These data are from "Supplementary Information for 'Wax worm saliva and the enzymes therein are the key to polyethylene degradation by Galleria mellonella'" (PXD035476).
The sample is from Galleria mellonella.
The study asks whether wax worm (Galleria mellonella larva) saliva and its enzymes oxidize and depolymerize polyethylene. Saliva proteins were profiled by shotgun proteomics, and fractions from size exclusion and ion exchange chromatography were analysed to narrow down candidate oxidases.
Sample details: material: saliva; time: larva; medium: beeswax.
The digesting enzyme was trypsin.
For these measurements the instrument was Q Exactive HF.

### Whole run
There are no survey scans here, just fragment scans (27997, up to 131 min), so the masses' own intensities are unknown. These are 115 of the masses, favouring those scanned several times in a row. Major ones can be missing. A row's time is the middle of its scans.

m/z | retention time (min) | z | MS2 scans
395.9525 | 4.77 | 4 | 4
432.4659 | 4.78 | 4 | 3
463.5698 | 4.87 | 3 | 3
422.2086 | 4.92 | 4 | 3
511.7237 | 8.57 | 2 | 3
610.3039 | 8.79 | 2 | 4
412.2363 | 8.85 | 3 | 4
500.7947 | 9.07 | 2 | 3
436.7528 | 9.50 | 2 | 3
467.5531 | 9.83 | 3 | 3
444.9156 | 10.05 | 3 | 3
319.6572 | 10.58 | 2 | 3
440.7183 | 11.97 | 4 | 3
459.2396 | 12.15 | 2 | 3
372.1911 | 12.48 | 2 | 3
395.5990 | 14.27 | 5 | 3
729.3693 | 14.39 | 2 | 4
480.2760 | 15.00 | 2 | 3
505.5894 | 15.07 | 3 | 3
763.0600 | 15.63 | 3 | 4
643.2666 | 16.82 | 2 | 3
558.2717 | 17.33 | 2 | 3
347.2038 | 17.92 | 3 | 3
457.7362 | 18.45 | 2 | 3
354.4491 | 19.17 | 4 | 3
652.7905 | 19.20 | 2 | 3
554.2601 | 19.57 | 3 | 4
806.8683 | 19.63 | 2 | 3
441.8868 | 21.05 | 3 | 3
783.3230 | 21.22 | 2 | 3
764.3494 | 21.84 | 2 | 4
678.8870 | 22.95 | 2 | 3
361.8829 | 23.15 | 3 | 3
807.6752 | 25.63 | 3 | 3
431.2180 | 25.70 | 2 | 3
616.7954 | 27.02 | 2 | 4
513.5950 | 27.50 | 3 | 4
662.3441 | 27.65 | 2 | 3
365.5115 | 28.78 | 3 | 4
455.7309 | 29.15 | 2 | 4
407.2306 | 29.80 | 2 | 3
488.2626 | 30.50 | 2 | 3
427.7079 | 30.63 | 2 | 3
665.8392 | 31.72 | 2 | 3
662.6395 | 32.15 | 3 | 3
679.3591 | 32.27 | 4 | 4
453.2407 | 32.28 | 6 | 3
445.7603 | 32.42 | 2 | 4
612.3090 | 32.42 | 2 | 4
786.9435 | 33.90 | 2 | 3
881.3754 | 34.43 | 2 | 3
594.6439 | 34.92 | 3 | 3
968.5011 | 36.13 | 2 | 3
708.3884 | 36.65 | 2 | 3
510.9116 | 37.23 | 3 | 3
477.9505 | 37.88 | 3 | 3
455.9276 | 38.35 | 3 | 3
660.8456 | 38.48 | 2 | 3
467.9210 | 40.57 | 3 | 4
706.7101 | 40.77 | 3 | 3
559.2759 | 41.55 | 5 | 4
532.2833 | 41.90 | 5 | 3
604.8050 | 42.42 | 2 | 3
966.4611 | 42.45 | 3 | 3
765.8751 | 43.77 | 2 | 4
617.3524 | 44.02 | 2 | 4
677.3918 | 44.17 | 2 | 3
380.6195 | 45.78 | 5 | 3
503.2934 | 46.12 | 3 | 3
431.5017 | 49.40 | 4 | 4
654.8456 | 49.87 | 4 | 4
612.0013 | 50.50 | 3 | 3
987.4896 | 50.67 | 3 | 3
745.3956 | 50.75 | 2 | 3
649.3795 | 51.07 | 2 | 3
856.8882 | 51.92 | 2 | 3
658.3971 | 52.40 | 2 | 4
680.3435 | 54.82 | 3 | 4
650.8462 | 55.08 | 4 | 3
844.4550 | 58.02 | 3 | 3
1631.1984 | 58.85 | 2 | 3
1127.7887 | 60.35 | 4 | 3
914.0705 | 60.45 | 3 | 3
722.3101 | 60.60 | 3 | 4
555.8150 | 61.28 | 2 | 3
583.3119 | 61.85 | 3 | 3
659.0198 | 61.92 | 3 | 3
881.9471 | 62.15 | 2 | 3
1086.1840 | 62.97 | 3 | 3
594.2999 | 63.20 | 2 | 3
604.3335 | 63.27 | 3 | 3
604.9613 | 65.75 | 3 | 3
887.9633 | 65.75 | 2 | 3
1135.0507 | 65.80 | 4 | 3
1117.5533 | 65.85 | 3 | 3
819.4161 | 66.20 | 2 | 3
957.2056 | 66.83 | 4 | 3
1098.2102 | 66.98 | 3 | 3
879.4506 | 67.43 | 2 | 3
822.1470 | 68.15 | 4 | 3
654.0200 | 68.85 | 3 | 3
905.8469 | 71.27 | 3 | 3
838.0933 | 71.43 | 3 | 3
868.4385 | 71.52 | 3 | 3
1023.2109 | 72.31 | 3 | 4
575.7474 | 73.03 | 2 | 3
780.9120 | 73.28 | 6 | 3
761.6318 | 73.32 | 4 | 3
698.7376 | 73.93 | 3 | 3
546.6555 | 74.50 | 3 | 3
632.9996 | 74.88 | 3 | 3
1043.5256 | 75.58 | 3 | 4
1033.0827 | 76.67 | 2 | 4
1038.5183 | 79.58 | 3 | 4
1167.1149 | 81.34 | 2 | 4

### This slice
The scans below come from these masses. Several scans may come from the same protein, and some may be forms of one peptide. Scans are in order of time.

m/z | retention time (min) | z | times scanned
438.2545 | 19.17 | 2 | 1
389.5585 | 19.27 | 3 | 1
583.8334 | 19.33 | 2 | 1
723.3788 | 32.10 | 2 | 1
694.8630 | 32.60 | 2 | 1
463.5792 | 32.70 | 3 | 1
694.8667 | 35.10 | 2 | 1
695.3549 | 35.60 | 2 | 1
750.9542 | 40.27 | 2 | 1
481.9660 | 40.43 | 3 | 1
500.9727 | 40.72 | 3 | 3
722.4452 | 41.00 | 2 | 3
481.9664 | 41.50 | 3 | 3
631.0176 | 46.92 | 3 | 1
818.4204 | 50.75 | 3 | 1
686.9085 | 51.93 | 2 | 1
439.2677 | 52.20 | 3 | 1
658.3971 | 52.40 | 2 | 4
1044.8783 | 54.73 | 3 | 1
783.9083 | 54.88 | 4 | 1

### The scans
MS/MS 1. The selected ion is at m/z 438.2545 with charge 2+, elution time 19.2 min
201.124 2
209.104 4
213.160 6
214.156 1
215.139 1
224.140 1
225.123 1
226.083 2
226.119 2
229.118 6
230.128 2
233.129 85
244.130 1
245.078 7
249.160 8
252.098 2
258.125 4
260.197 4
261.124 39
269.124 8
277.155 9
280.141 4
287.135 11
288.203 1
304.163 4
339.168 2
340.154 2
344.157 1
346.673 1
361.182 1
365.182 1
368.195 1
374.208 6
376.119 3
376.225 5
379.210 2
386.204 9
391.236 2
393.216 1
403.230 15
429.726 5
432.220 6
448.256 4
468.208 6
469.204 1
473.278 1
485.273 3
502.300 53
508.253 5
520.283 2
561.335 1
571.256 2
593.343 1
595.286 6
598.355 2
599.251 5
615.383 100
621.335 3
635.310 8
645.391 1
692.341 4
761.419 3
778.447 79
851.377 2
Fragment ions: [(201.124, "int VE-CO"), (213.160, "int IV"), (229.118, "int VE"), (233.129, "a2+"), (249.160, "int YI-CO"), (261.124, "b2+"), (277.155, "int YI"), (287.135, "y2-NH3+"), (304.163, "y2+"), (374.208, "b3+"), (376.225, "int YIV"), (386.204, "y3-NH3+"), (403.230, "y3+"), (473.278, "b4+"), (485.273, "y4-NH3+"), (502.300, "y4+"), (598.355, "y5-NH3+"), (615.383, "y5+"), (761.419, "y6-NH3+"), (778.447, "y6+")]
Call: PYIVVER
Probability correct: 99%
Source protein: apyrase (Apl, A0A3G1T1Q5)

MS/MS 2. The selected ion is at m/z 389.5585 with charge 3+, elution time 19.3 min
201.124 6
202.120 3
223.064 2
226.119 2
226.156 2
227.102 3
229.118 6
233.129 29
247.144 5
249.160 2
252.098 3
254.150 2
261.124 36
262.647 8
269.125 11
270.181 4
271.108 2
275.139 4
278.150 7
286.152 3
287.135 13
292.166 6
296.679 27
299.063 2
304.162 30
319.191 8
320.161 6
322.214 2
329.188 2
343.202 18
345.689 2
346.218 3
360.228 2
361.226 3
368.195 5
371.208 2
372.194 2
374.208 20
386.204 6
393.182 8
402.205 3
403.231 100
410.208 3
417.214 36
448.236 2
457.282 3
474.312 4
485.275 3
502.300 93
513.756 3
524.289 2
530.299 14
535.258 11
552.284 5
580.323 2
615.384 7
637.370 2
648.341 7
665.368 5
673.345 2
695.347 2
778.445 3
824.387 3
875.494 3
Relative to scan 1, the neutral mass is about 291.16 Da heavier. The peaks in common include that scan's y2+, y3+, y4+, y5+ and y6+. Moved by the same mass: that scan's b2+ to 552.284 (b4+ here), b3+ to 665.368 (b5+ here).
Fragment ions: [(201.124, "int VE-CO"), (202.120, "y3++"), (226.156, "int KP"), (229.118, "int VE"), (233.129, "int PY-CO"), (261.124, "int PY"), (275.139, "b2-NH3+"), (286.152, "y2-H2O+"), (287.135, "y2-NH3+"), (292.166, "b2+"), (304.162, "y2+"), (361.226, "a3+"), (371.208, "b3-H2O+"), (372.194, "b3-NH3+"), (374.208, "b6-NH3++"), (386.204, "y3-NH3+"), (403.231, "y3+"), (485.275, "y4-NH3+"), (502.300, "y4+"), (524.289, "a4+"), (535.258, "b4-NH3+"), (552.284, "b4+"), (615.384, "y5+"), (637.370, "a5+"), (648.341, "b5-NH3+"), (665.368, "b5+"), (778.445, "y6+"), (875.494, "y7+")]
Call: YKPYIVVER
Probability correct: 99%
Source protein: apyrase (Apl, A0A3G1T1Q5)

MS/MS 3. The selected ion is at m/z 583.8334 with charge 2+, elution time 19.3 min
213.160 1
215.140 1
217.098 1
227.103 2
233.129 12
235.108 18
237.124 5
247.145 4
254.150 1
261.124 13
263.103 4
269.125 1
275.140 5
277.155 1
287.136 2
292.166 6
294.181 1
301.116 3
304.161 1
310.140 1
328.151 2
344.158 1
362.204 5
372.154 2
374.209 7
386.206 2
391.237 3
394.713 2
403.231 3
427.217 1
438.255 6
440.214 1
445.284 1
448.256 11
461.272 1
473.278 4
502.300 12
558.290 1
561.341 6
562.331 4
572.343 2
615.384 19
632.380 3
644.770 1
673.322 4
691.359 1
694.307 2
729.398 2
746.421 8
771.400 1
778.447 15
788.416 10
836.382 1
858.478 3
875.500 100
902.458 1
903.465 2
Same neutral mass as scan 2, in a different charge state and at about the same time. The peaks in common include that scan's b2+, y2+, y3+, y4+, y5+, y6+ and y7+.
Fragment ions: [(213.160, "int IV"), (233.129, "int PY-CO"), (261.124, "int PY"), (275.140, "b2-NH3+"), (277.155, "int YI"), (287.136, "y2-NH3+"), (292.166, "b2+"), (304.161, "y2+"), (374.209, "b6-NH3++"), (386.206, "y3-NH3+"), (403.231, "y3+"), (438.255, "y7++"), (473.278, "int PYIV"), (502.300, "y4+"), (572.343, "int PYIVV"), (615.384, "y5+"), (746.421, "b6-H2O+"), (778.447, "y6+"), (858.478, "y7-NH3+"), (875.500, "y7+")]
Call: YKPYIVVER
Probability correct: 99%
Source protein: apyrase (Apl, A0A3G1T1Q5)

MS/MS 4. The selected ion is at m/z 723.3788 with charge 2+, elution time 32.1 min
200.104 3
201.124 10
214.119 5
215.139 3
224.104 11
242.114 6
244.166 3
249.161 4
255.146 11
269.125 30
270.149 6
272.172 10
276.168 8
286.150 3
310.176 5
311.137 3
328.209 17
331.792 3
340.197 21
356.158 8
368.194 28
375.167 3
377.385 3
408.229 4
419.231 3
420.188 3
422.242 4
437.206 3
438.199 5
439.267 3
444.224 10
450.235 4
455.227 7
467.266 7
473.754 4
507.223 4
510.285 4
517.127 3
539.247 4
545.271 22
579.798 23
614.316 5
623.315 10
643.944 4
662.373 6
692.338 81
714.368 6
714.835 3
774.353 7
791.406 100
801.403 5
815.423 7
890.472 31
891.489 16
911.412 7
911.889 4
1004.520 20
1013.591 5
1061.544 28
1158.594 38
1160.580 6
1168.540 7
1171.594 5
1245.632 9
Fragment ions: [(201.124, "b2+"), (214.119, "int NV"), (224.104, "int SPG-H2O"), (242.114, "int SPG"), (255.146, "y2-NH3+"), (269.125, "int PGN"), (270.149, "b3-H2O+"), (272.172, "y2+"), (356.158, "int SPGN"), (368.194, "int PGNV"), (444.224, "y3+"), (467.266, "int PGNVV"), (539.247, "b6-NH3+"), (545.271, "y4+"), (579.798, "y10++"), (614.316, "y11-H2O++"), (623.315, "y11++"), (692.338, "y5+"), (714.368, "p-H2O++"), (791.406, "y6+"), (890.472, "y7+"), (1004.520, "y8+"), (1061.544, "y9+"), (1158.594, "y10+"), (1245.632, "y11+")]
Call: LSSPGNVVFTD[Carbamidomethyl]PR
Probability correct: 90%
Source protein: apyrase (Apl, A0A3G1T1Q5)

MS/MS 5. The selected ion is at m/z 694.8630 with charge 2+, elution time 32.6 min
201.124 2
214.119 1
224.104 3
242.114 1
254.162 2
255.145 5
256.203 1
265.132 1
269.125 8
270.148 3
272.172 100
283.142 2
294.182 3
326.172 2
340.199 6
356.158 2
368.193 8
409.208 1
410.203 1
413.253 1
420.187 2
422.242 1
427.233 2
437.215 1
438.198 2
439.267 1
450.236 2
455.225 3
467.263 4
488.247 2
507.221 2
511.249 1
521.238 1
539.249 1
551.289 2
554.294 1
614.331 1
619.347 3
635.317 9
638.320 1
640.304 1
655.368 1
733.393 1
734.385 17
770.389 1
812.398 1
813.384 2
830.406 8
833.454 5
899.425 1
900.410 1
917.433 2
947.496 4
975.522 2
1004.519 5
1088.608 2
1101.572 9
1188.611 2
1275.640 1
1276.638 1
Relative to scan 4, this peptide measures about 57.03 Da lighter. The peaks in common include that scan's b2+ and y2+. Shifted by that mass: that scan's y4+ to 488.247, y5+ to 635.317, y6+ to 734.385, y7+ to 833.454, y8+ to 947.496.
Fragment ions: [(201.124, "b2+"), (214.119, "int NV"), (224.104, "int SPG-H2O"), (242.114, "int SPG"), (254.162, "y2-H2O+"), (255.145, "y2-NH3+"), (269.125, "int PGN"), (270.148, "b3-H2O+"), (272.172, "y2+"), (356.158, "int SPGN"), (368.193, "int PGNV"), (467.263, "int PGNVV"), (488.247, "y4+"), (539.249, "b6-NH3+"), (551.289, "y10++"), (614.331, "int PGNVVF"), (635.317, "y5+"), (638.320, "y12++"), (734.385, "y6+"), (833.454, "y7+"), (947.496, "y8+"), (1004.519, "y9+"), (1101.572, "y10+"), (1188.611, "y11+"), (1275.640, "y12+"), (1276.638, "y12+ isotope")]
Call: LSSPGNVVFTDPR
Probability correct: 99%
Source protein: apyrase (Apl, A0A3G1T1Q5)

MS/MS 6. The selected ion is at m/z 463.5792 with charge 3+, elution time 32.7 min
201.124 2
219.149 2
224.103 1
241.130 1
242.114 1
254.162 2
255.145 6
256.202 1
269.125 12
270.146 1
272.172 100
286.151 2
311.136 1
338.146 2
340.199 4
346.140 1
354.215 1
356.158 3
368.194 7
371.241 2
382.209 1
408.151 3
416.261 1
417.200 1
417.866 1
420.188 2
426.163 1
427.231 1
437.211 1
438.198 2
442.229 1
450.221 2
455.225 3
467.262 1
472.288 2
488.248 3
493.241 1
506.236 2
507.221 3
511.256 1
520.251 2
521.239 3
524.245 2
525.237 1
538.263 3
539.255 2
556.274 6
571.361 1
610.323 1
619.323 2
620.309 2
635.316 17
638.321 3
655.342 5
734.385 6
Same neutral mass as scan 5, in a different charge state and at about the same time. Shared peaks include that scan's b2+, y2+, y4+, y5+, y6+ and y12++.
Fragment ions: [(201.124, "b2+"), (224.103, "int SPG-H2O"), (242.114, "int SPG"), (254.162, "y2-H2O+"), (255.145, "y2-NH3+"), (269.125, "int PGN"), (270.146, "b3-H2O+"), (272.172, "y2+"), (356.158, "int SPGN"), (368.194, "int PGNV"), (442.229, "b5+"), (467.262, "int PGNVV"), (488.248, "y4+"), (538.263, "b6-H2O+"), (556.274, "b6+"), (635.316, "y5+"), (638.321, "y12++"), (655.342, "b7+"), (734.385, "y6+")]
Call: LSSPGNVVFTDPR
Probability correct: 99%
Source protein: apyrase (Apl, A0A3G1T1Q5)

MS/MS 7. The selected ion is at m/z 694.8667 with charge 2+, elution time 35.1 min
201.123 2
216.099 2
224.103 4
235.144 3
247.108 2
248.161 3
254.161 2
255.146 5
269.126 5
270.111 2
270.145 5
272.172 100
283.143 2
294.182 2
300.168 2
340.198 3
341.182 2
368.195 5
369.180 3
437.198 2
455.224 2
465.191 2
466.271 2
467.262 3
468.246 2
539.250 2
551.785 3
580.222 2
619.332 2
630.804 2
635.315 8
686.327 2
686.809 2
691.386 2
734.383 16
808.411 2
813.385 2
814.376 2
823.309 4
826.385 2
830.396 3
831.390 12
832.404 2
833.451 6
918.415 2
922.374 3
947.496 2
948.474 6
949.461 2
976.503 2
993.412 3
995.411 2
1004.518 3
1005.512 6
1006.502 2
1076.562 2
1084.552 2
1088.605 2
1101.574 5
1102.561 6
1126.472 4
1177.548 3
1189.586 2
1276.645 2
The same neutral mass as scan 6, at another charge, but 2 min later. Recurring here: that scan's b2+, y2+, y5+ and y6+.
Fragment ions: [(201.123, "b2+"), (254.161, "y2-H2O+"), (255.146, "y2-NH3+"), (269.126, "int PGN"), (270.145, "b3-H2O+"), (272.172, "y2+"), (368.195, "int PGNV"), (467.262, "int PGNVV"), (539.250, "b6-NH3+"), (635.315, "y5+"), (734.383, "y6+"), (833.451, "y7+"), (947.496, "y8+"), (1004.518, "y9+"), (1084.552, "y10-NH3+"), (1101.574, "y10+")]
Call: LSSPGNVVFTDPR
Probability correct: 99%
Source protein: apyrase (Apl, A0A3G1T1Q5)

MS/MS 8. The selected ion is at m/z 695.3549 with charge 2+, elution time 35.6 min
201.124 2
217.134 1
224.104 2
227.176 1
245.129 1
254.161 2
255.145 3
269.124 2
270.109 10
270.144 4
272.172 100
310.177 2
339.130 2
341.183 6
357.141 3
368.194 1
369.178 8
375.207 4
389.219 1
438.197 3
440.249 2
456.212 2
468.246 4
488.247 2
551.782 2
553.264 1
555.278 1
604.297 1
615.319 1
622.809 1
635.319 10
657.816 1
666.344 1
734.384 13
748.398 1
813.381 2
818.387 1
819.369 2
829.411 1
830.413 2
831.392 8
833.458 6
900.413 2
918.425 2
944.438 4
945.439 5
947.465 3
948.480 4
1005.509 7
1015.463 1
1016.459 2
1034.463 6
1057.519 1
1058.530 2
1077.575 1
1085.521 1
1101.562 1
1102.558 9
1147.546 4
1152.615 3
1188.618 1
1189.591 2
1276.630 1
Compared with scan 7, the neutral mass is about 0.98 Da heavier. The peaks in common include scan 7's b2+, y2+, y5+, y6+ and y7+. Moved by the same mass: scan 7's y8+ to 948.480, y9+ to 1005.509, y10+ to 1102.558.
Fragment ions: [(201.124, "b2+"), (254.161, "y2-H2O+"), (255.145, "y2-NH3+"), (270.109, "int PGN[Deamidated]"), (270.144, "b3-H2O+"), (272.172, "y2+"), (357.141, "int SPGN[Deamidated]"), (369.178, "int PGN[Deamidated]V"), (468.246, "int PGN[Deamidated]VV"), (488.247, "y4+"), (551.782, "y10++"), (615.319, "int PGN[Deamidated]VVF"), (635.319, "y5+"), (734.384, "y6+"), (833.458, "y7+"), (948.480, "y8+"), (1005.509, "y9+"), (1085.521, "y10-NH3+"), (1102.558, "y10+"), (1189.591, "y11+"), (1276.630, "y12+")]
Call: LSSPGN[Deamidated]VVFTDPR
Probability correct: 99%
Source protein: apyrase (Apl, A0A3G1T1Q5)

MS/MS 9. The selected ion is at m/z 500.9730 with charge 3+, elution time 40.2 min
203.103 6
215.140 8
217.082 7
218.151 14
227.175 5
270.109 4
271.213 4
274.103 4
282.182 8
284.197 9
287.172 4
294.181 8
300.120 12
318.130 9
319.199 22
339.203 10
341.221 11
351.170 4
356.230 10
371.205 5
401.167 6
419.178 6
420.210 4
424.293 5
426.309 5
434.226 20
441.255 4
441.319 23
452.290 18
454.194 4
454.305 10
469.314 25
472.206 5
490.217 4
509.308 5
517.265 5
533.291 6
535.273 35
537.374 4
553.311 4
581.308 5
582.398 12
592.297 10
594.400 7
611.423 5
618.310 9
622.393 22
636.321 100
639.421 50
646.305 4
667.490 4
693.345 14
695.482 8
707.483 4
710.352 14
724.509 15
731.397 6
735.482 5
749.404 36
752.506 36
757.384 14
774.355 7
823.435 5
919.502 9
Fragment ions: [(203.103, "int TT"), (215.140, "int IT"), (217.082, "int TD"), (218.151, "y2+"), (227.175, "int II"), (271.213, "a2+"), (282.182, "b2-NH3+"), (284.197, "int IGI"), (300.120, "int TTD-H2O"), (318.130, "int TTD"), (319.199, "y3+"), (339.203, "b3-NH3+"), (341.221, "int GIIG"), (356.230, "b3+"), (419.178, "int TTDT"), (424.293, "b8-H2O++"), (434.226, "y4+"), (441.319, "a4+"), (452.290, "b4-NH3+"), (469.314, "b4+"), (517.265, "y5-H2O+"), (535.273, "y5+"), (582.398, "b5+"), (611.423, "a6+"), (618.310, "y6-H2O+"), (622.393, "b6-NH3+"), (636.321, "y6+"), (639.421, "b6+"), (724.509, "a7+"), (731.397, "y7-H2O+"), (735.482, "b7-NH3+"), (749.404, "y7+"), (752.506, "b7+")]
Call: [Carbamidomethyl]-KIGIIGLITTDTAK
Probability correct: 60%
Alternative assignments: K[Carbamidomethyl]IGIIGLITTDTAK - 10%; something unlisted - 30%
These differ only in where the modification sits.
Source protein: apyrase (Apl, A0A3G1T1Q5), if the peptide is right

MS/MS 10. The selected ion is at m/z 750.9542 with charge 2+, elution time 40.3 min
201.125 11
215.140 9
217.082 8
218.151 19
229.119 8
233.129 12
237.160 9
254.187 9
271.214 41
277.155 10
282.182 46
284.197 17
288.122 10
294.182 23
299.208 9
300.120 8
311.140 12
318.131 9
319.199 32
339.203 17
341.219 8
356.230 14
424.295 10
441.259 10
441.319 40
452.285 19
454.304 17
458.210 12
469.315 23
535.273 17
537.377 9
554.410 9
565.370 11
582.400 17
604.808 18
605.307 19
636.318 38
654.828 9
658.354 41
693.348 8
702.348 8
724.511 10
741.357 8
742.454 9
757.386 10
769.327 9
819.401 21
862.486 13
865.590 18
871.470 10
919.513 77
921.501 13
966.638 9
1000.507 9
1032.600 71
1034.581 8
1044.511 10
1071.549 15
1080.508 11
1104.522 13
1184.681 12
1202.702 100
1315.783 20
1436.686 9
Fragment ions: [(201.125, "y2-NH3+"), (215.140, "int IT"), (217.082, "int TD"), (218.151, "y2+"), (271.214, "a2+"), (282.182, "b2-NH3+"), (284.197, "int IGI"), (288.122, "int DTA"), (299.208, "b2+"), (300.120, "int TTD-H2O"), (318.131, "int TTD"), (319.199, "y3+"), (339.203, "b3-NH3+"), (341.219, "int GIIG"), (356.230, "b3+"), (424.295, "b8-H2O++"), (441.319, "a4+"), (452.285, "b4-NH3+"), (469.315, "b4+"), (535.273, "y5+"), (565.370, "b5-NH3+"), (582.400, "b5+"), (636.318, "y6+"), (862.486, "y8+"), (865.590, "b8+"), (919.513, "y9+"), (966.638, "b9+"), (1032.600, "y10+"), (1184.681, "y12-H2O+"), (1202.702, "y12+"), (1315.783, "y13+")]
Call: [Carbamidomethyl]-KIGIIGLITTDTAK
Probability correct: 75%
Alternative assignments: K[Carbamidomethyl]IGIIGLITTDTAK - 10%
These differ only in where the modification sits.
Source protein: apyrase (Apl, A0A3G1T1Q5)

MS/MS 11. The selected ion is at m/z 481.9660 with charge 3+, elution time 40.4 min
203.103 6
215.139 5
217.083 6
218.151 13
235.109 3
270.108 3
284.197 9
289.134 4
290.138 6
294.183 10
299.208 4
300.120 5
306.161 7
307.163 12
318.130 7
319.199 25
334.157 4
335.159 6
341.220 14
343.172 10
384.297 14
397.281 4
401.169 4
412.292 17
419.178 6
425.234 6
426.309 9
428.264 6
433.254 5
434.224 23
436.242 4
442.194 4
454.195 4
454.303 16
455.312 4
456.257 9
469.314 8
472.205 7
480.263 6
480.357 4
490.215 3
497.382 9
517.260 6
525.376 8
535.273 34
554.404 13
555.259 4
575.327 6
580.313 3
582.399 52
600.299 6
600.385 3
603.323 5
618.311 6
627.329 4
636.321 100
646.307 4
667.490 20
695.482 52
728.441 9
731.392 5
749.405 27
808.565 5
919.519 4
Fragment ions: [(203.103, "int TT"), (215.139, "int IT"), (217.083, "int TD"), (218.151, "y2+"), (284.197, "int IGI"), (299.208, "b3+"), (300.120, "int TTD-H2O"), (318.130, "int TTD"), (319.199, "y3+"), (341.220, "int GIIG"), (384.297, "a4+"), (397.281, "int IGII"), (412.292, "b4+"), (419.178, "int TTDT"), (434.224, "y4+"), (455.312, "b9++"), (497.382, "a5+"), (517.260, "y5-H2O+"), (525.376, "b5+"), (535.273, "y5+"), (554.404, "a6+"), (582.399, "b6+"), (618.311, "y6-H2O+"), (636.321, "y6+"), (667.490, "a7+"), (695.482, "b7+"), (731.392, "y7-H2O+"), (749.405, "y7+"), (808.565, "b8+"), (919.519, "y9+")]
Call: KIGIIGLITTDTAK
Probability correct: 99%
Source protein: apyrase (Apl, A0A3G1T1Q5)
Probable second peptide in the scan: RGELFYYMHQQIIAR (4+, m/z 482.00): b3+ 343.172, b4+ 456.257, y5+ 600.385, b5+ 603.323, y6+ 728.441

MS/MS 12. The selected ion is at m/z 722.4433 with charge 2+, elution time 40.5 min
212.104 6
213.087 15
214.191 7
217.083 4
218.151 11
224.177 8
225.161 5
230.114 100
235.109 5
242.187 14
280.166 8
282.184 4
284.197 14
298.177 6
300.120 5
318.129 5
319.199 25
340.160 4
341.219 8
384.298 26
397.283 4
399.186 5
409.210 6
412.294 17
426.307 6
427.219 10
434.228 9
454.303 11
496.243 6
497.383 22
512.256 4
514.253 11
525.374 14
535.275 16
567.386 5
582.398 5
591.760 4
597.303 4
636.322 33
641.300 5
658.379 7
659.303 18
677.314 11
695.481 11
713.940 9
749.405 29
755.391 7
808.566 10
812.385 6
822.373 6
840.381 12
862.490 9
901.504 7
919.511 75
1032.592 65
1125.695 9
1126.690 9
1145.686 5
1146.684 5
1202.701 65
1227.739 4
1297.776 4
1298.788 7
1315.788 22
Same neutral mass as scan 11, at another charge and at about the same time. Shared peaks include that scan's b8+, y2+, y3+, y4+, y5+, y6+, y7+ and y9+.
Fragment ions: [(214.191, "a2+"), (217.083, "int TD"), (218.151, "y2+"), (224.177, "b2-H2O+"), (225.161, "b2-NH3+"), (242.187, "b2+"), (282.184, "b3-NH3+"), (284.197, "int IGI"), (300.120, "int TTD-H2O"), (318.129, "int TTD"), (319.199, "y3+"), (341.219, "int GIIG"), (384.298, "a4+"), (397.283, "int IGII"), (412.294, "b4+"), (434.228, "y4+"), (497.383, "a5+"), (525.374, "b5+"), (535.275, "y5+"), (582.398, "b6+"), (636.322, "y6+"), (695.481, "b7+"), (749.405, "y7+"), (808.566, "b8+"), (862.490, "y8+"), (901.504, "y9-H2O+"), (919.511, "y9+"), (1032.592, "y10+"), (1125.695, "b11+"), (1126.690, "b11+ isotope"), (1145.686, "y11+"), (1146.684, "y11+ isotope"), (1202.701, "y12+"), (1297.776, "b13+"), (1315.788, "y13+")]
Call: KIGIIGLITTDTAK
Probability correct: 99%
Source protein: apyrase (Apl, A0A3G1T1Q5)

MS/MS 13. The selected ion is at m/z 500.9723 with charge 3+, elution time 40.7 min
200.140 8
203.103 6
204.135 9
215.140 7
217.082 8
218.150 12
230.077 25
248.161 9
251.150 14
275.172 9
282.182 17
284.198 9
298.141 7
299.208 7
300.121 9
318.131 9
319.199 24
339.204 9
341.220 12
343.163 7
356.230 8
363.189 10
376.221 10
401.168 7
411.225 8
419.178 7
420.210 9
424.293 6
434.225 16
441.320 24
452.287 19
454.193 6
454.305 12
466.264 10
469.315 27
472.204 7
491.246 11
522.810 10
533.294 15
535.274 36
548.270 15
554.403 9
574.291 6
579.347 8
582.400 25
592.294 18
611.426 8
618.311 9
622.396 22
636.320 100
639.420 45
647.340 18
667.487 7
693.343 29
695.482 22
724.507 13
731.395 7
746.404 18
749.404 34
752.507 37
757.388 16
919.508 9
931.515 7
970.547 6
Against scan 11, the neutral mass is about 57.02 Da heavier. Shared peaks include that scan's y2+, y3+, y4+, y5+, y6+, y7+ and y9+. Shifted by that mass: that scan's b3+ to 356.230, b4+ to 469.315, b5+ to 582.400, b6+ to 639.420, b7+ to 752.507.
Fragment ions: [(200.140, "y2-H2O+"), (203.103, "int TT"), (215.140, "int IT"), (217.082, "int TD"), (218.150, "y2+"), (282.182, "b2-NH3+"), (284.198, "int IGI"), (299.208, "b2+"), (300.121, "int TTD-H2O"), (318.131, "int TTD"), (319.199, "y3+"), (339.204, "b3-NH3+"), (341.220, "int GIIG"), (356.230, "b3+"), (419.178, "int TTDT"), (424.293, "b8-H2O++"), (434.225, "y4+"), (441.320, "a4+"), (452.287, "b4-NH3+"), (469.315, "b4+"), (535.274, "y5+"), (554.403, "a5+"), (582.400, "b5+"), (611.426, "a6+"), (618.311, "y6-H2O+"), (622.396, "b6-NH3+"), (636.320, "y6+"), (639.420, "b6+"), (724.507, "a7+"), (731.395, "y7-H2O+"), (749.404, "y7+"), (752.507, "b7+"), (919.508, "y9+")]
Call: [Carbamidomethyl]-KIGIIGLITTDTAK
Probability correct: 55%
Alternative assignments: K[Carbamidomethyl]IGIIGLITTDTAK - 20%; something unlisted - 25%
These differ only in where the modification sits.
Source protein: apyrase (Apl, A0A3G1T1Q5), if the peptide is right

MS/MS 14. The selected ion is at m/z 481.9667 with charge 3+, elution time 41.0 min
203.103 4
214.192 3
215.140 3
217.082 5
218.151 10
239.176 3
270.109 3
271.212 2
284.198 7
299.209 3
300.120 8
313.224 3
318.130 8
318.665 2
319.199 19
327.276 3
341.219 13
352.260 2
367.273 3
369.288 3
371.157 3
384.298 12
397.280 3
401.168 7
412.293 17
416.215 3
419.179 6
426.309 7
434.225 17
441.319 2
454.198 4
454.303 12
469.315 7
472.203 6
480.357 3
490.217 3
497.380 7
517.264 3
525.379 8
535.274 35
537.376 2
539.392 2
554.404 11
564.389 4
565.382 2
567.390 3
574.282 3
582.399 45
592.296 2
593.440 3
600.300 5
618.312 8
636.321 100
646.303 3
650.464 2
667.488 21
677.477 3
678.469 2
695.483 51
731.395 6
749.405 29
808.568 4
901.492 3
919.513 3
Same precursor as scan 11. Shared peaks include scan 11's b8+, y2+, y3+, y4+, y5+, y6+, y7+ and y9+.
Fragment ions: [(203.103, "int TT"), (214.192, "a2+"), (215.140, "int IT"), (217.082, "int TD"), (218.151, "y2+"), (271.212, "a3+"), (284.198, "int IGI"), (299.209, "b3+"), (300.120, "int TTD-H2O"), (318.130, "int TTD"), (318.665, "y6++"), (319.199, "y3+"), (341.219, "int GIIG"), (384.298, "a4+"), (397.280, "int IGII"), (412.293, "b4+"), (416.215, "y4-H2O+"), (419.179, "int TTDT"), (434.225, "y4+"), (497.380, "a5+"), (517.264, "y5-H2O+"), (525.379, "b5+"), (535.274, "y5+"), (554.404, "a6+"), (564.389, "b6-H2O+"), (582.399, "b6+"), (618.312, "y6-H2O+"), (636.321, "y6+"), (667.488, "a7+"), (677.477, "b7-H2O+"), (695.483, "b7+"), (731.395, "y7-H2O+"), (749.405, "y7+"), (808.568, "b8+"), (919.513, "y9+")]
Call: KIGIIGLITTDTAK
Probability correct: 99%
Source protein: apyrase (Apl, A0A3G1T1Q5)

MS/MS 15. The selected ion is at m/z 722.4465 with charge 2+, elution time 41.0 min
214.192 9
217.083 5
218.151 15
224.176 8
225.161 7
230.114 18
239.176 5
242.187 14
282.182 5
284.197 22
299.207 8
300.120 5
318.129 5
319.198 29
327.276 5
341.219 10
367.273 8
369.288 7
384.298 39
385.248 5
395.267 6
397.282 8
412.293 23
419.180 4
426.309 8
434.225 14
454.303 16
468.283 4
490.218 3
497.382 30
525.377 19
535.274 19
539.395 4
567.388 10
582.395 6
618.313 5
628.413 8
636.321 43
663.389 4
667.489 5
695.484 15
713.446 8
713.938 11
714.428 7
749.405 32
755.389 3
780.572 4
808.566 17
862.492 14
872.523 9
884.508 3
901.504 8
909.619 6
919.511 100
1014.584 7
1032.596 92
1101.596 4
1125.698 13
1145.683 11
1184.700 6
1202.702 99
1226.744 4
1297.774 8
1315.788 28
The same neutral mass as scan 14, in a different charge state and at about the same time. Recurring here: that scan's b8+, y2+, y3+, y4+, y5+, y6+, y7+ and y9+.
Fragment ions: [(214.192, "a2+"), (217.083, "int TD"), (218.151, "y2+"), (224.176, "b2-H2O+"), (225.161, "b2-NH3+"), (242.187, "b2+"), (282.182, "b3-NH3+"), (284.197, "int IGI"), (299.207, "b3+"), (300.120, "int TTD-H2O"), (318.129, "int TTD"), (319.198, "y3+"), (341.219, "int GIIG"), (384.298, "a4+"), (385.248, "int GLIT"), (395.267, "b4-NH3+"), (397.282, "int IGII"), (412.293, "b4+"), (419.180, "int TTDT"), (434.225, "y4+"), (497.382, "a5+"), (525.377, "b5+"), (535.274, "y5+"), (582.395, "b6+"), (618.313, "y6-H2O+"), (636.321, "y6+"), (667.489, "a7+"), (695.484, "b7+"), (713.938, "p-NH3++"), (749.405, "y7+"), (780.572, "a8+"), (808.566, "b8+"), (862.492, "y8+"), (901.504, "y9-H2O+"), (909.619, "b9+"), (919.511, "y9+"), (1014.584, "y10-H2O+"), (1032.596, "y10+"), (1125.698, "b11+"), (1145.683, "y11+"), (1184.700, "y12-H2O+"), (1202.702, "y12+"), (1226.744, "b12+"), (1297.774, "b13+"), (1315.788, "y13+")]
Call: KIGIIGLITTDTAK
Probability correct: 99%
Source protein: apyrase (Apl, A0A3G1T1Q5)

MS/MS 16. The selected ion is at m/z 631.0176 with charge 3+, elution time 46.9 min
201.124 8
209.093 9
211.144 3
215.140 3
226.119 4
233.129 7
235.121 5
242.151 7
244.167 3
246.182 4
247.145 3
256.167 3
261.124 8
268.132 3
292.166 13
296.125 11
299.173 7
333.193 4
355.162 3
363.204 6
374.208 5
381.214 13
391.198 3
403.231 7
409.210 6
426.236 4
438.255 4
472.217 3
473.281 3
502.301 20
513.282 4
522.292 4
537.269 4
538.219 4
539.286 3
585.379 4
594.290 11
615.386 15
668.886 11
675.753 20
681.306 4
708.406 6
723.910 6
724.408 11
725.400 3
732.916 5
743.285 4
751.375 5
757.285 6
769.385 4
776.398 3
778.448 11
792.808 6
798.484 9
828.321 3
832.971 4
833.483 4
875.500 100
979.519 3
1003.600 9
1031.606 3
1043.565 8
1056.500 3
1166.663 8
Against scan 2, this peptide measures about 724.38 Da heavier. The peaks in common include scan 2's y3+, y4+, y5+, y6+ and y7+.
Fragment ions: [(201.124, "int SL"), (209.093, "b2-H2O+"), (233.129, "int PY-CO"), (242.151, "int LQ"), (261.124, "int PY"), (292.166, "int YK"), (296.125, "b3-H2O+"), (299.173, "int LQG"), (374.208, "int PYI"), (381.214, "y6-NH3++"), (403.231, "y3+"), (409.210, "b4-H2O+"), (426.236, "int PSLQ"), (438.255, "y7++"), (502.301, "y4+"), (537.269, "b5-H2O+"), (594.290, "b6-H2O+"), (615.386, "y5+"), (668.886, "y11++"), (723.910, "y12-H2O++"), (724.408, "y12-NH3++"), (732.916, "y12++"), (778.448, "y6+"), (832.971, "y14++"), (875.500, "y7+"), (1003.600, "y8+"), (1166.663, "y9+")]
Call: EPSLQGLYKPYIVVER
Probability correct: 99%
Source protein: apyrase (Apl, A0A3G1T1Q5)

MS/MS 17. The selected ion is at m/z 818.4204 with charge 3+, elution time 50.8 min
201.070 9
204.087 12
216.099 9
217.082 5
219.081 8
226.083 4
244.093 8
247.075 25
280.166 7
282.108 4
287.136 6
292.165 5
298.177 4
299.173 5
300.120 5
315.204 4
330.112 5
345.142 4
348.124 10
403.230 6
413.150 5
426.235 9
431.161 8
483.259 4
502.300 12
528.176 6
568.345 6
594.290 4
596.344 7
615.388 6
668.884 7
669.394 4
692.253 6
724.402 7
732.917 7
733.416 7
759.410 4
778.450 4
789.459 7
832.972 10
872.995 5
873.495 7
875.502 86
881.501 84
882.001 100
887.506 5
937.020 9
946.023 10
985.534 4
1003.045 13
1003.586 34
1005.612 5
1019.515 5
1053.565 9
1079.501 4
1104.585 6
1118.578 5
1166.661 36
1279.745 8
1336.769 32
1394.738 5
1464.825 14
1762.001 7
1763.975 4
Relative to scan 16, the neutral mass is about 562.21 Da heavier. Shared peaks include that scan's y4+, y5+, y6+, y7+, y9+, y11++, y12++ and y14++.
Fragment ions: [(216.099, "int TN"), (217.082, "int DT"), (219.081, "a2+"), (226.083, "int NE-H2O"), (244.093, "int NE"), (247.075, "b2+"), (280.166, "int PSL-H2O"), (287.136, "y2-NH3+"), (292.165, "int YK"), (298.177, "int PSL"), (299.173, "int LQG"), (330.112, "b3-H2O+"), (345.142, "int TNE"), (348.124, "b3+"), (403.230, "y3+"), (426.235, "int PSLQ"), (431.161, "b4-H2O+"), (483.259, "int PSLQG"), (502.300, "y4+"), (596.344, "int PSLQGL"), (615.388, "y5+"), (668.884, "y11++"), (692.253, "b6+"), (724.402, "y12-NH3++"), (732.917, "y12++"), (733.416, "y12++ isotope"), (778.450, "y6+"), (789.459, "y13++"), (832.972, "y14++"), (872.995, "y15-NH3++"), (873.495, "y15-NH3++ isotope"), (875.502, "y7+"), (881.501, "y15++"), (882.001, "y15++ isotope"), (937.020, "y16-H2O++"), (946.023, "y16++"), (1003.045, "y17++"), (1053.565, "y18++"), (1166.661, "y9+"), (1279.745, "y10+"), (1336.769, "y11+"), (1464.825, "y12+"), (1762.001, "y15+")]
Call: MDTTNEPSLQGLYKPYIVVER
Probability correct: 99%
Source protein: apyrase (Apl, A0A3G1T1Q5)

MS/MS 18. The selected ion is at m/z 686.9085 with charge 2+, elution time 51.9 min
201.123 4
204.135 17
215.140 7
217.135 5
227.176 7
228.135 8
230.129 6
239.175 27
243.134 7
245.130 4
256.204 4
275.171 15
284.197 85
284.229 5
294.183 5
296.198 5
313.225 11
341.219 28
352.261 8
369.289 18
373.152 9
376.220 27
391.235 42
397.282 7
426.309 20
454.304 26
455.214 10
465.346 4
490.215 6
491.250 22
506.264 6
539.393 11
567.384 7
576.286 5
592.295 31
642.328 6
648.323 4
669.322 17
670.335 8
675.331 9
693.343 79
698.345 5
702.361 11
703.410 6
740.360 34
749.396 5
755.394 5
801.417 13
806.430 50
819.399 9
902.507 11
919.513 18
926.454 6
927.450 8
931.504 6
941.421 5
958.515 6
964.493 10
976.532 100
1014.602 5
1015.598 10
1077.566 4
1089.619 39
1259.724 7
Fragment ions: none
Call: unidentified

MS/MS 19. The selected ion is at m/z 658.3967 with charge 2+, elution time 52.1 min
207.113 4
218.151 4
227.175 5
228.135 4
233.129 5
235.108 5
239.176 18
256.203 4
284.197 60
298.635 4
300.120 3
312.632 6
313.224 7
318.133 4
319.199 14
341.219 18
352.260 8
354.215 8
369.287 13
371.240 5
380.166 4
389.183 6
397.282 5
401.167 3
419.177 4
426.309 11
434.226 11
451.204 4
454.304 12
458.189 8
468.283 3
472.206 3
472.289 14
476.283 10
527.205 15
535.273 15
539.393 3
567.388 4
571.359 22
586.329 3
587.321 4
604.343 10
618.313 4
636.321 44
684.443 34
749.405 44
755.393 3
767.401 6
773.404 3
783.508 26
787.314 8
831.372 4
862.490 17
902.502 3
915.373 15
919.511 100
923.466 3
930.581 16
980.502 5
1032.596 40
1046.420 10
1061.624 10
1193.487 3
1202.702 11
Relative to scan 12, this peptide measures about 128.09 Da lighter. Shared peaks include scan 12's y4+, y5+, y6+, y7+, y8+, y9+, y10+ and y12+. Moved by the same mass: scan 12's b4+ to 284.197 (b3+ here), b5+ to 397.282 (b4+ here), b6+ to 454.304 (b5+ here), b7+ to 567.388 (b6+ here).
Fragment ions: [(218.151, "y2+"), (227.175, "int II"), (256.203, "a3+"), (284.197, "b3+"), (300.120, "int TTD-H2O"), (318.133, "int TTD"), (319.199, "y3+"), (341.219, "int GIIG"), (369.287, "a4+"), (397.282, "b4+"), (419.177, "int TTDT"), (426.309, "a5+"), (434.226, "y4+"), (454.304, "b5+"), (535.273, "y5+"), (539.393, "a6+"), (567.388, "b6+"), (618.313, "y6-H2O+"), (636.321, "y6+"), (749.405, "y7+"), (862.490, "y8+"), (919.511, "y9+"), (1032.596, "y10+"), (1202.702, "y12+")]
Call: IGIIGLITTDTAK
Probability correct: 99%
Source protein: apyrase (Apl, A0A3G1T1Q5)

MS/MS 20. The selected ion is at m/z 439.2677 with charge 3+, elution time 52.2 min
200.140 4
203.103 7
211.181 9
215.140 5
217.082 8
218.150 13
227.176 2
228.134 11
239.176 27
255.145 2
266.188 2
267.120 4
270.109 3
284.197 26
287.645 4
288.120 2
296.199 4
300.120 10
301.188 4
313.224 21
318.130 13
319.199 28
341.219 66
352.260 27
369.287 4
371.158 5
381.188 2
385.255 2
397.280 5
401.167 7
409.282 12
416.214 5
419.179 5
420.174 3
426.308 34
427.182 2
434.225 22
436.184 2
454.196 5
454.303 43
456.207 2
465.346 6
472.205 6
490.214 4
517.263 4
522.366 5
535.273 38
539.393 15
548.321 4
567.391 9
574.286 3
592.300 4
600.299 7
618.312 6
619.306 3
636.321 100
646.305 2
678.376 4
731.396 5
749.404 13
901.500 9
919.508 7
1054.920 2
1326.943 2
The same neutral mass as scan 19, in a different charge state and at about the same time. Shared peaks include that scan's b6+, y2+, y3+, y4+, y5+, y6+, y7+ and y9+.
Fragment ions: [(200.140, "y2-H2O+"), (203.103, "int TT"), (215.140, "int IT"), (217.082, "int TD"), (218.150, "y2+"), (227.176, "int II"), (266.188, "b3-H2O+"), (270.109, "int DTA-H2O"), (284.197, "b3+"), (288.120, "int DTA"), (300.120, "int TTD-H2O"), (301.188, "y3-H2O+"), (318.130, "int TTD"), (319.199, "y3+"), (341.219, "int GIIG"), (369.287, "a4+"), (397.280, "b4+"), (416.214, "y4-H2O+"), (419.179, "int TTDT"), (426.308, "a5+"), (434.225, "y4+"), (454.303, "b5+"), (517.263, "y5-H2O+"), (535.273, "y5+"), (539.393, "a6+"), (567.391, "b6+"), (618.312, "y6-H2O+"), (636.321, "y6+"), (731.396, "y7-H2O+"), (749.404, "y7+"), (901.500, "y9-H2O+"), (919.508, "y9+")]
Call: IGIIGLITTDTAK
Probability correct: 99%
Source protein: apyrase (Apl, A0A3G1T1Q5)

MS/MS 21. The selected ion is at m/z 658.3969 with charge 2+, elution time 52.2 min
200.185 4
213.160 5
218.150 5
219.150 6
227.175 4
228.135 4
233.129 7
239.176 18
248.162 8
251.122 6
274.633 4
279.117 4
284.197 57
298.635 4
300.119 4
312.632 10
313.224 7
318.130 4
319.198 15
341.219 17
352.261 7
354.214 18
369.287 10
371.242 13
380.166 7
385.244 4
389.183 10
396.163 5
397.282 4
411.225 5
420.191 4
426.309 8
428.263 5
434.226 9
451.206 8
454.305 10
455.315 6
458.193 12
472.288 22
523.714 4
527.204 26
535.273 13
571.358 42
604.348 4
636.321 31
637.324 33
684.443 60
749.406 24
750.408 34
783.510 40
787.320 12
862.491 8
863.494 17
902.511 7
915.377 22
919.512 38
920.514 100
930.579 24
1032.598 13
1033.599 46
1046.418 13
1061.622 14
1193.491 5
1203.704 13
The same precursor as scan 19 and at about the same time. The peaks in common include scan 19's y3+, y4+, y5+, y6+, y7+, y8+, y9+ and y10+.
Fragment ions: [(218.150, "y2+"), (284.197, "b3+"), (300.119, "int TTD-H2O"), (318.130, "int TTD"), (319.198, "y3+"), (341.219, "int GIIG"), (369.287, "a4+"), (385.244, "int GLIT"), (397.282, "b4+"), (426.309, "a5+"), (434.226, "y4+"), (454.305, "b5+"), (535.273, "y5+"), (636.321, "y6+"), (749.406, "y7+"), (862.491, "y8+"), (919.512, "y9+"), (1032.598, "y10+")]
Call: IGIIGLITTDTAK
Probability correct: 99%
Source protein: apyrase (Apl, A0A3G1T1Q5)

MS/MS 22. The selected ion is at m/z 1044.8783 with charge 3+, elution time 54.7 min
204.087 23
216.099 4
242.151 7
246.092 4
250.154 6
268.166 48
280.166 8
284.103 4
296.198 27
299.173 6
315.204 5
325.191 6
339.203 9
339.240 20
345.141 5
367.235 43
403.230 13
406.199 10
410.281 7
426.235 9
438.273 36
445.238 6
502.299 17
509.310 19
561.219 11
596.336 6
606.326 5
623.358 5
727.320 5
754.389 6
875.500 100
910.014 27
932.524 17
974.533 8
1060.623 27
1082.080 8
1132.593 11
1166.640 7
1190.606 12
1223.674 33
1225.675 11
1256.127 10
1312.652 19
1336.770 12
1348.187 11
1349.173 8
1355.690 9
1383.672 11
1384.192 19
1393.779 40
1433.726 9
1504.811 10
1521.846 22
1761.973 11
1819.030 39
Compared with scan 17, the neutral mass is about 679.37 Da heavier. The peaks in common include that scan's y3+, y4+ and y7+.
Fragment ions: [(216.099, "int TN"), (242.151, "int LQ"), (246.092, "int NM"), (250.154, "b3-H2O+"), (268.166, "b3+"), (296.198, "int PVV"), (299.173, "int LQG"), (339.240, "a4+"), (345.141, "int TNE"), (367.235, "b4+"), (403.230, "y3+"), (426.235, "int PSLQ"), (438.273, "b5+"), (502.299, "y4+"), (509.310, "b6+"), (606.326, "b7-NH3+"), (623.358, "b7+"), (754.389, "b8+"), (875.500, "y7+"), (910.014, "y15++"), (974.533, "y16++"), (1060.623, "y8+"), (1082.080, "y18++"), (1132.593, "y19++"), (1223.674, "y9+"), (1312.652, "y22++"), (1336.770, "y10+"), (1348.187, "y23++"), (1383.672, "y24++"), (1393.779, "y11+"), (1504.811, "y12-NH3+"), (1521.846, "y12+"), (1819.030, "y15+")]
Call: APVVAANMDTTNEPSLQGLYK[Carbamidomethyl]PYIVVER
Probability correct: 75%
Alternative assignments: something unlisted - 25%
Source protein: apyrase (Apl, A0A3G1T1Q5), if the peptide is right

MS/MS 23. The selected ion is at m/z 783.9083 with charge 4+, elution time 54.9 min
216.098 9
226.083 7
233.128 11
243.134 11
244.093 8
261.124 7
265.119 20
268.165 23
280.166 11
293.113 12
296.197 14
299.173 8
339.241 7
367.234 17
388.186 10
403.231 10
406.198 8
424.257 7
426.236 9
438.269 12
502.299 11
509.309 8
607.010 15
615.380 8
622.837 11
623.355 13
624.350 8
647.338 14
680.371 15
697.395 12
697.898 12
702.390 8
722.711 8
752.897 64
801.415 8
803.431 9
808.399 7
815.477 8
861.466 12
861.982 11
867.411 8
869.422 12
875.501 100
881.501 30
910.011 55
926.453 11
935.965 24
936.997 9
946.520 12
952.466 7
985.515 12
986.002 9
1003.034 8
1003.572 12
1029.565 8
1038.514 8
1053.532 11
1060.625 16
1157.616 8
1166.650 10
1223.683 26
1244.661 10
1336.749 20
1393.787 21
Relative to scan 17, the neutral mass is about 679.36 Da heavier. Recurring here: scan 17's y3+, y4+, y5+ and y7+.
Fragment ions: [(216.098, "int TN"), (226.083, "int NE-H2O"), (233.128, "int PY-CO"), (244.093, "int NE"), (261.124, "int PY"), (268.165, "b3+"), (296.197, "int PVV"), (299.173, "int LQG"), (339.241, "a4+"), (367.234, "b4+"), (403.231, "y3+"), (426.236, "int PSLQ"), (438.269, "b5+"), (502.299, "y4+"), (509.309, "b6+"), (607.010, "y15+++"), (615.380, "y5+"), (623.355, "b7+"), (697.395, "y11++"), (697.898, "y11++ isotope"), (869.422, "b9+"), (875.501, "y7+"), (910.011, "y15++"), (952.466, "b10-H2O+"), (1060.625, "y8+"), (1223.683, "y9+"), (1336.749, "y10+"), (1393.787, "y11+")]
Call: APVVAANMDTTNEPSLQGLYK[Carbamidomethyl]PYIVVER
Probability correct: 90%
Source protein: apyrase (Apl, A0A3G1T1Q5)

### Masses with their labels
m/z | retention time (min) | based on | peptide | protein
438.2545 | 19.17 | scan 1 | PYIVVER | Apl
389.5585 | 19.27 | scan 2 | YKPYIVVER | Apl
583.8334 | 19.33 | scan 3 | YKPYIVVER | Apl
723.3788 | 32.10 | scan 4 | LSSPGNVVFTD[Carbamidomethyl]PR | Apl
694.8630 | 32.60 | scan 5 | LSSPGNVVFTDPR | Apl
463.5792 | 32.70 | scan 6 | LSSPGNVVFTDPR | Apl
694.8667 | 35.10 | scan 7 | LSSPGNVVFTDPR | Apl
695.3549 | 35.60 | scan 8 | LSSPGN[Deamidated]VVFTDPR | Apl
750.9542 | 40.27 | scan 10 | [Carbamidomethyl]-KIGIIGLITTDTAK (site uncertain) | Apl
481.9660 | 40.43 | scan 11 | KIGIIGLITTDTAK | Apl
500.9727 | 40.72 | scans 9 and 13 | [Carbamidomethyl]-KIGIIGLITTDTAK (uncertain) | Apl, if the peptide is right
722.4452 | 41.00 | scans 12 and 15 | KIGIIGLITTDTAK | Apl
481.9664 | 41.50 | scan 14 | KIGIIGLITTDTAK | Apl
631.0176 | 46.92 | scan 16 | EPSLQGLYKPYIVVER | Apl
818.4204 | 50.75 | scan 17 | MDTTNEPSLQGLYKPYIVVER | Apl
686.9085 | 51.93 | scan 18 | unlabelled | -
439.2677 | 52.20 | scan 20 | IGIIGLITTDTAK | Apl
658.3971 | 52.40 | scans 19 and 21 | IGIIGLITTDTAK | Apl
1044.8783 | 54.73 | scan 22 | APVVAANMDTTNEPSLQGLYK[Carbamidomethyl]PYIVVER (uncertain) | Apl, if the peptide is right
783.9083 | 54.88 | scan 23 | APVVAANMDTTNEPSLQGLYK[Carbamidomethyl]PYIVVER | Apl

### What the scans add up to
- Scans 1, 2, 3, 4, 5, 6, 7, 8, 10, 11, 12, 14, 15, 16, 17, 19, 20, 21 and 23: 8 peptides of apyrase (Apl, A0A3G1T1Q5). These scans cover residues 142-169 and 173-199 of its 545 residues. Scans 9, 13 and 22 may belong here too.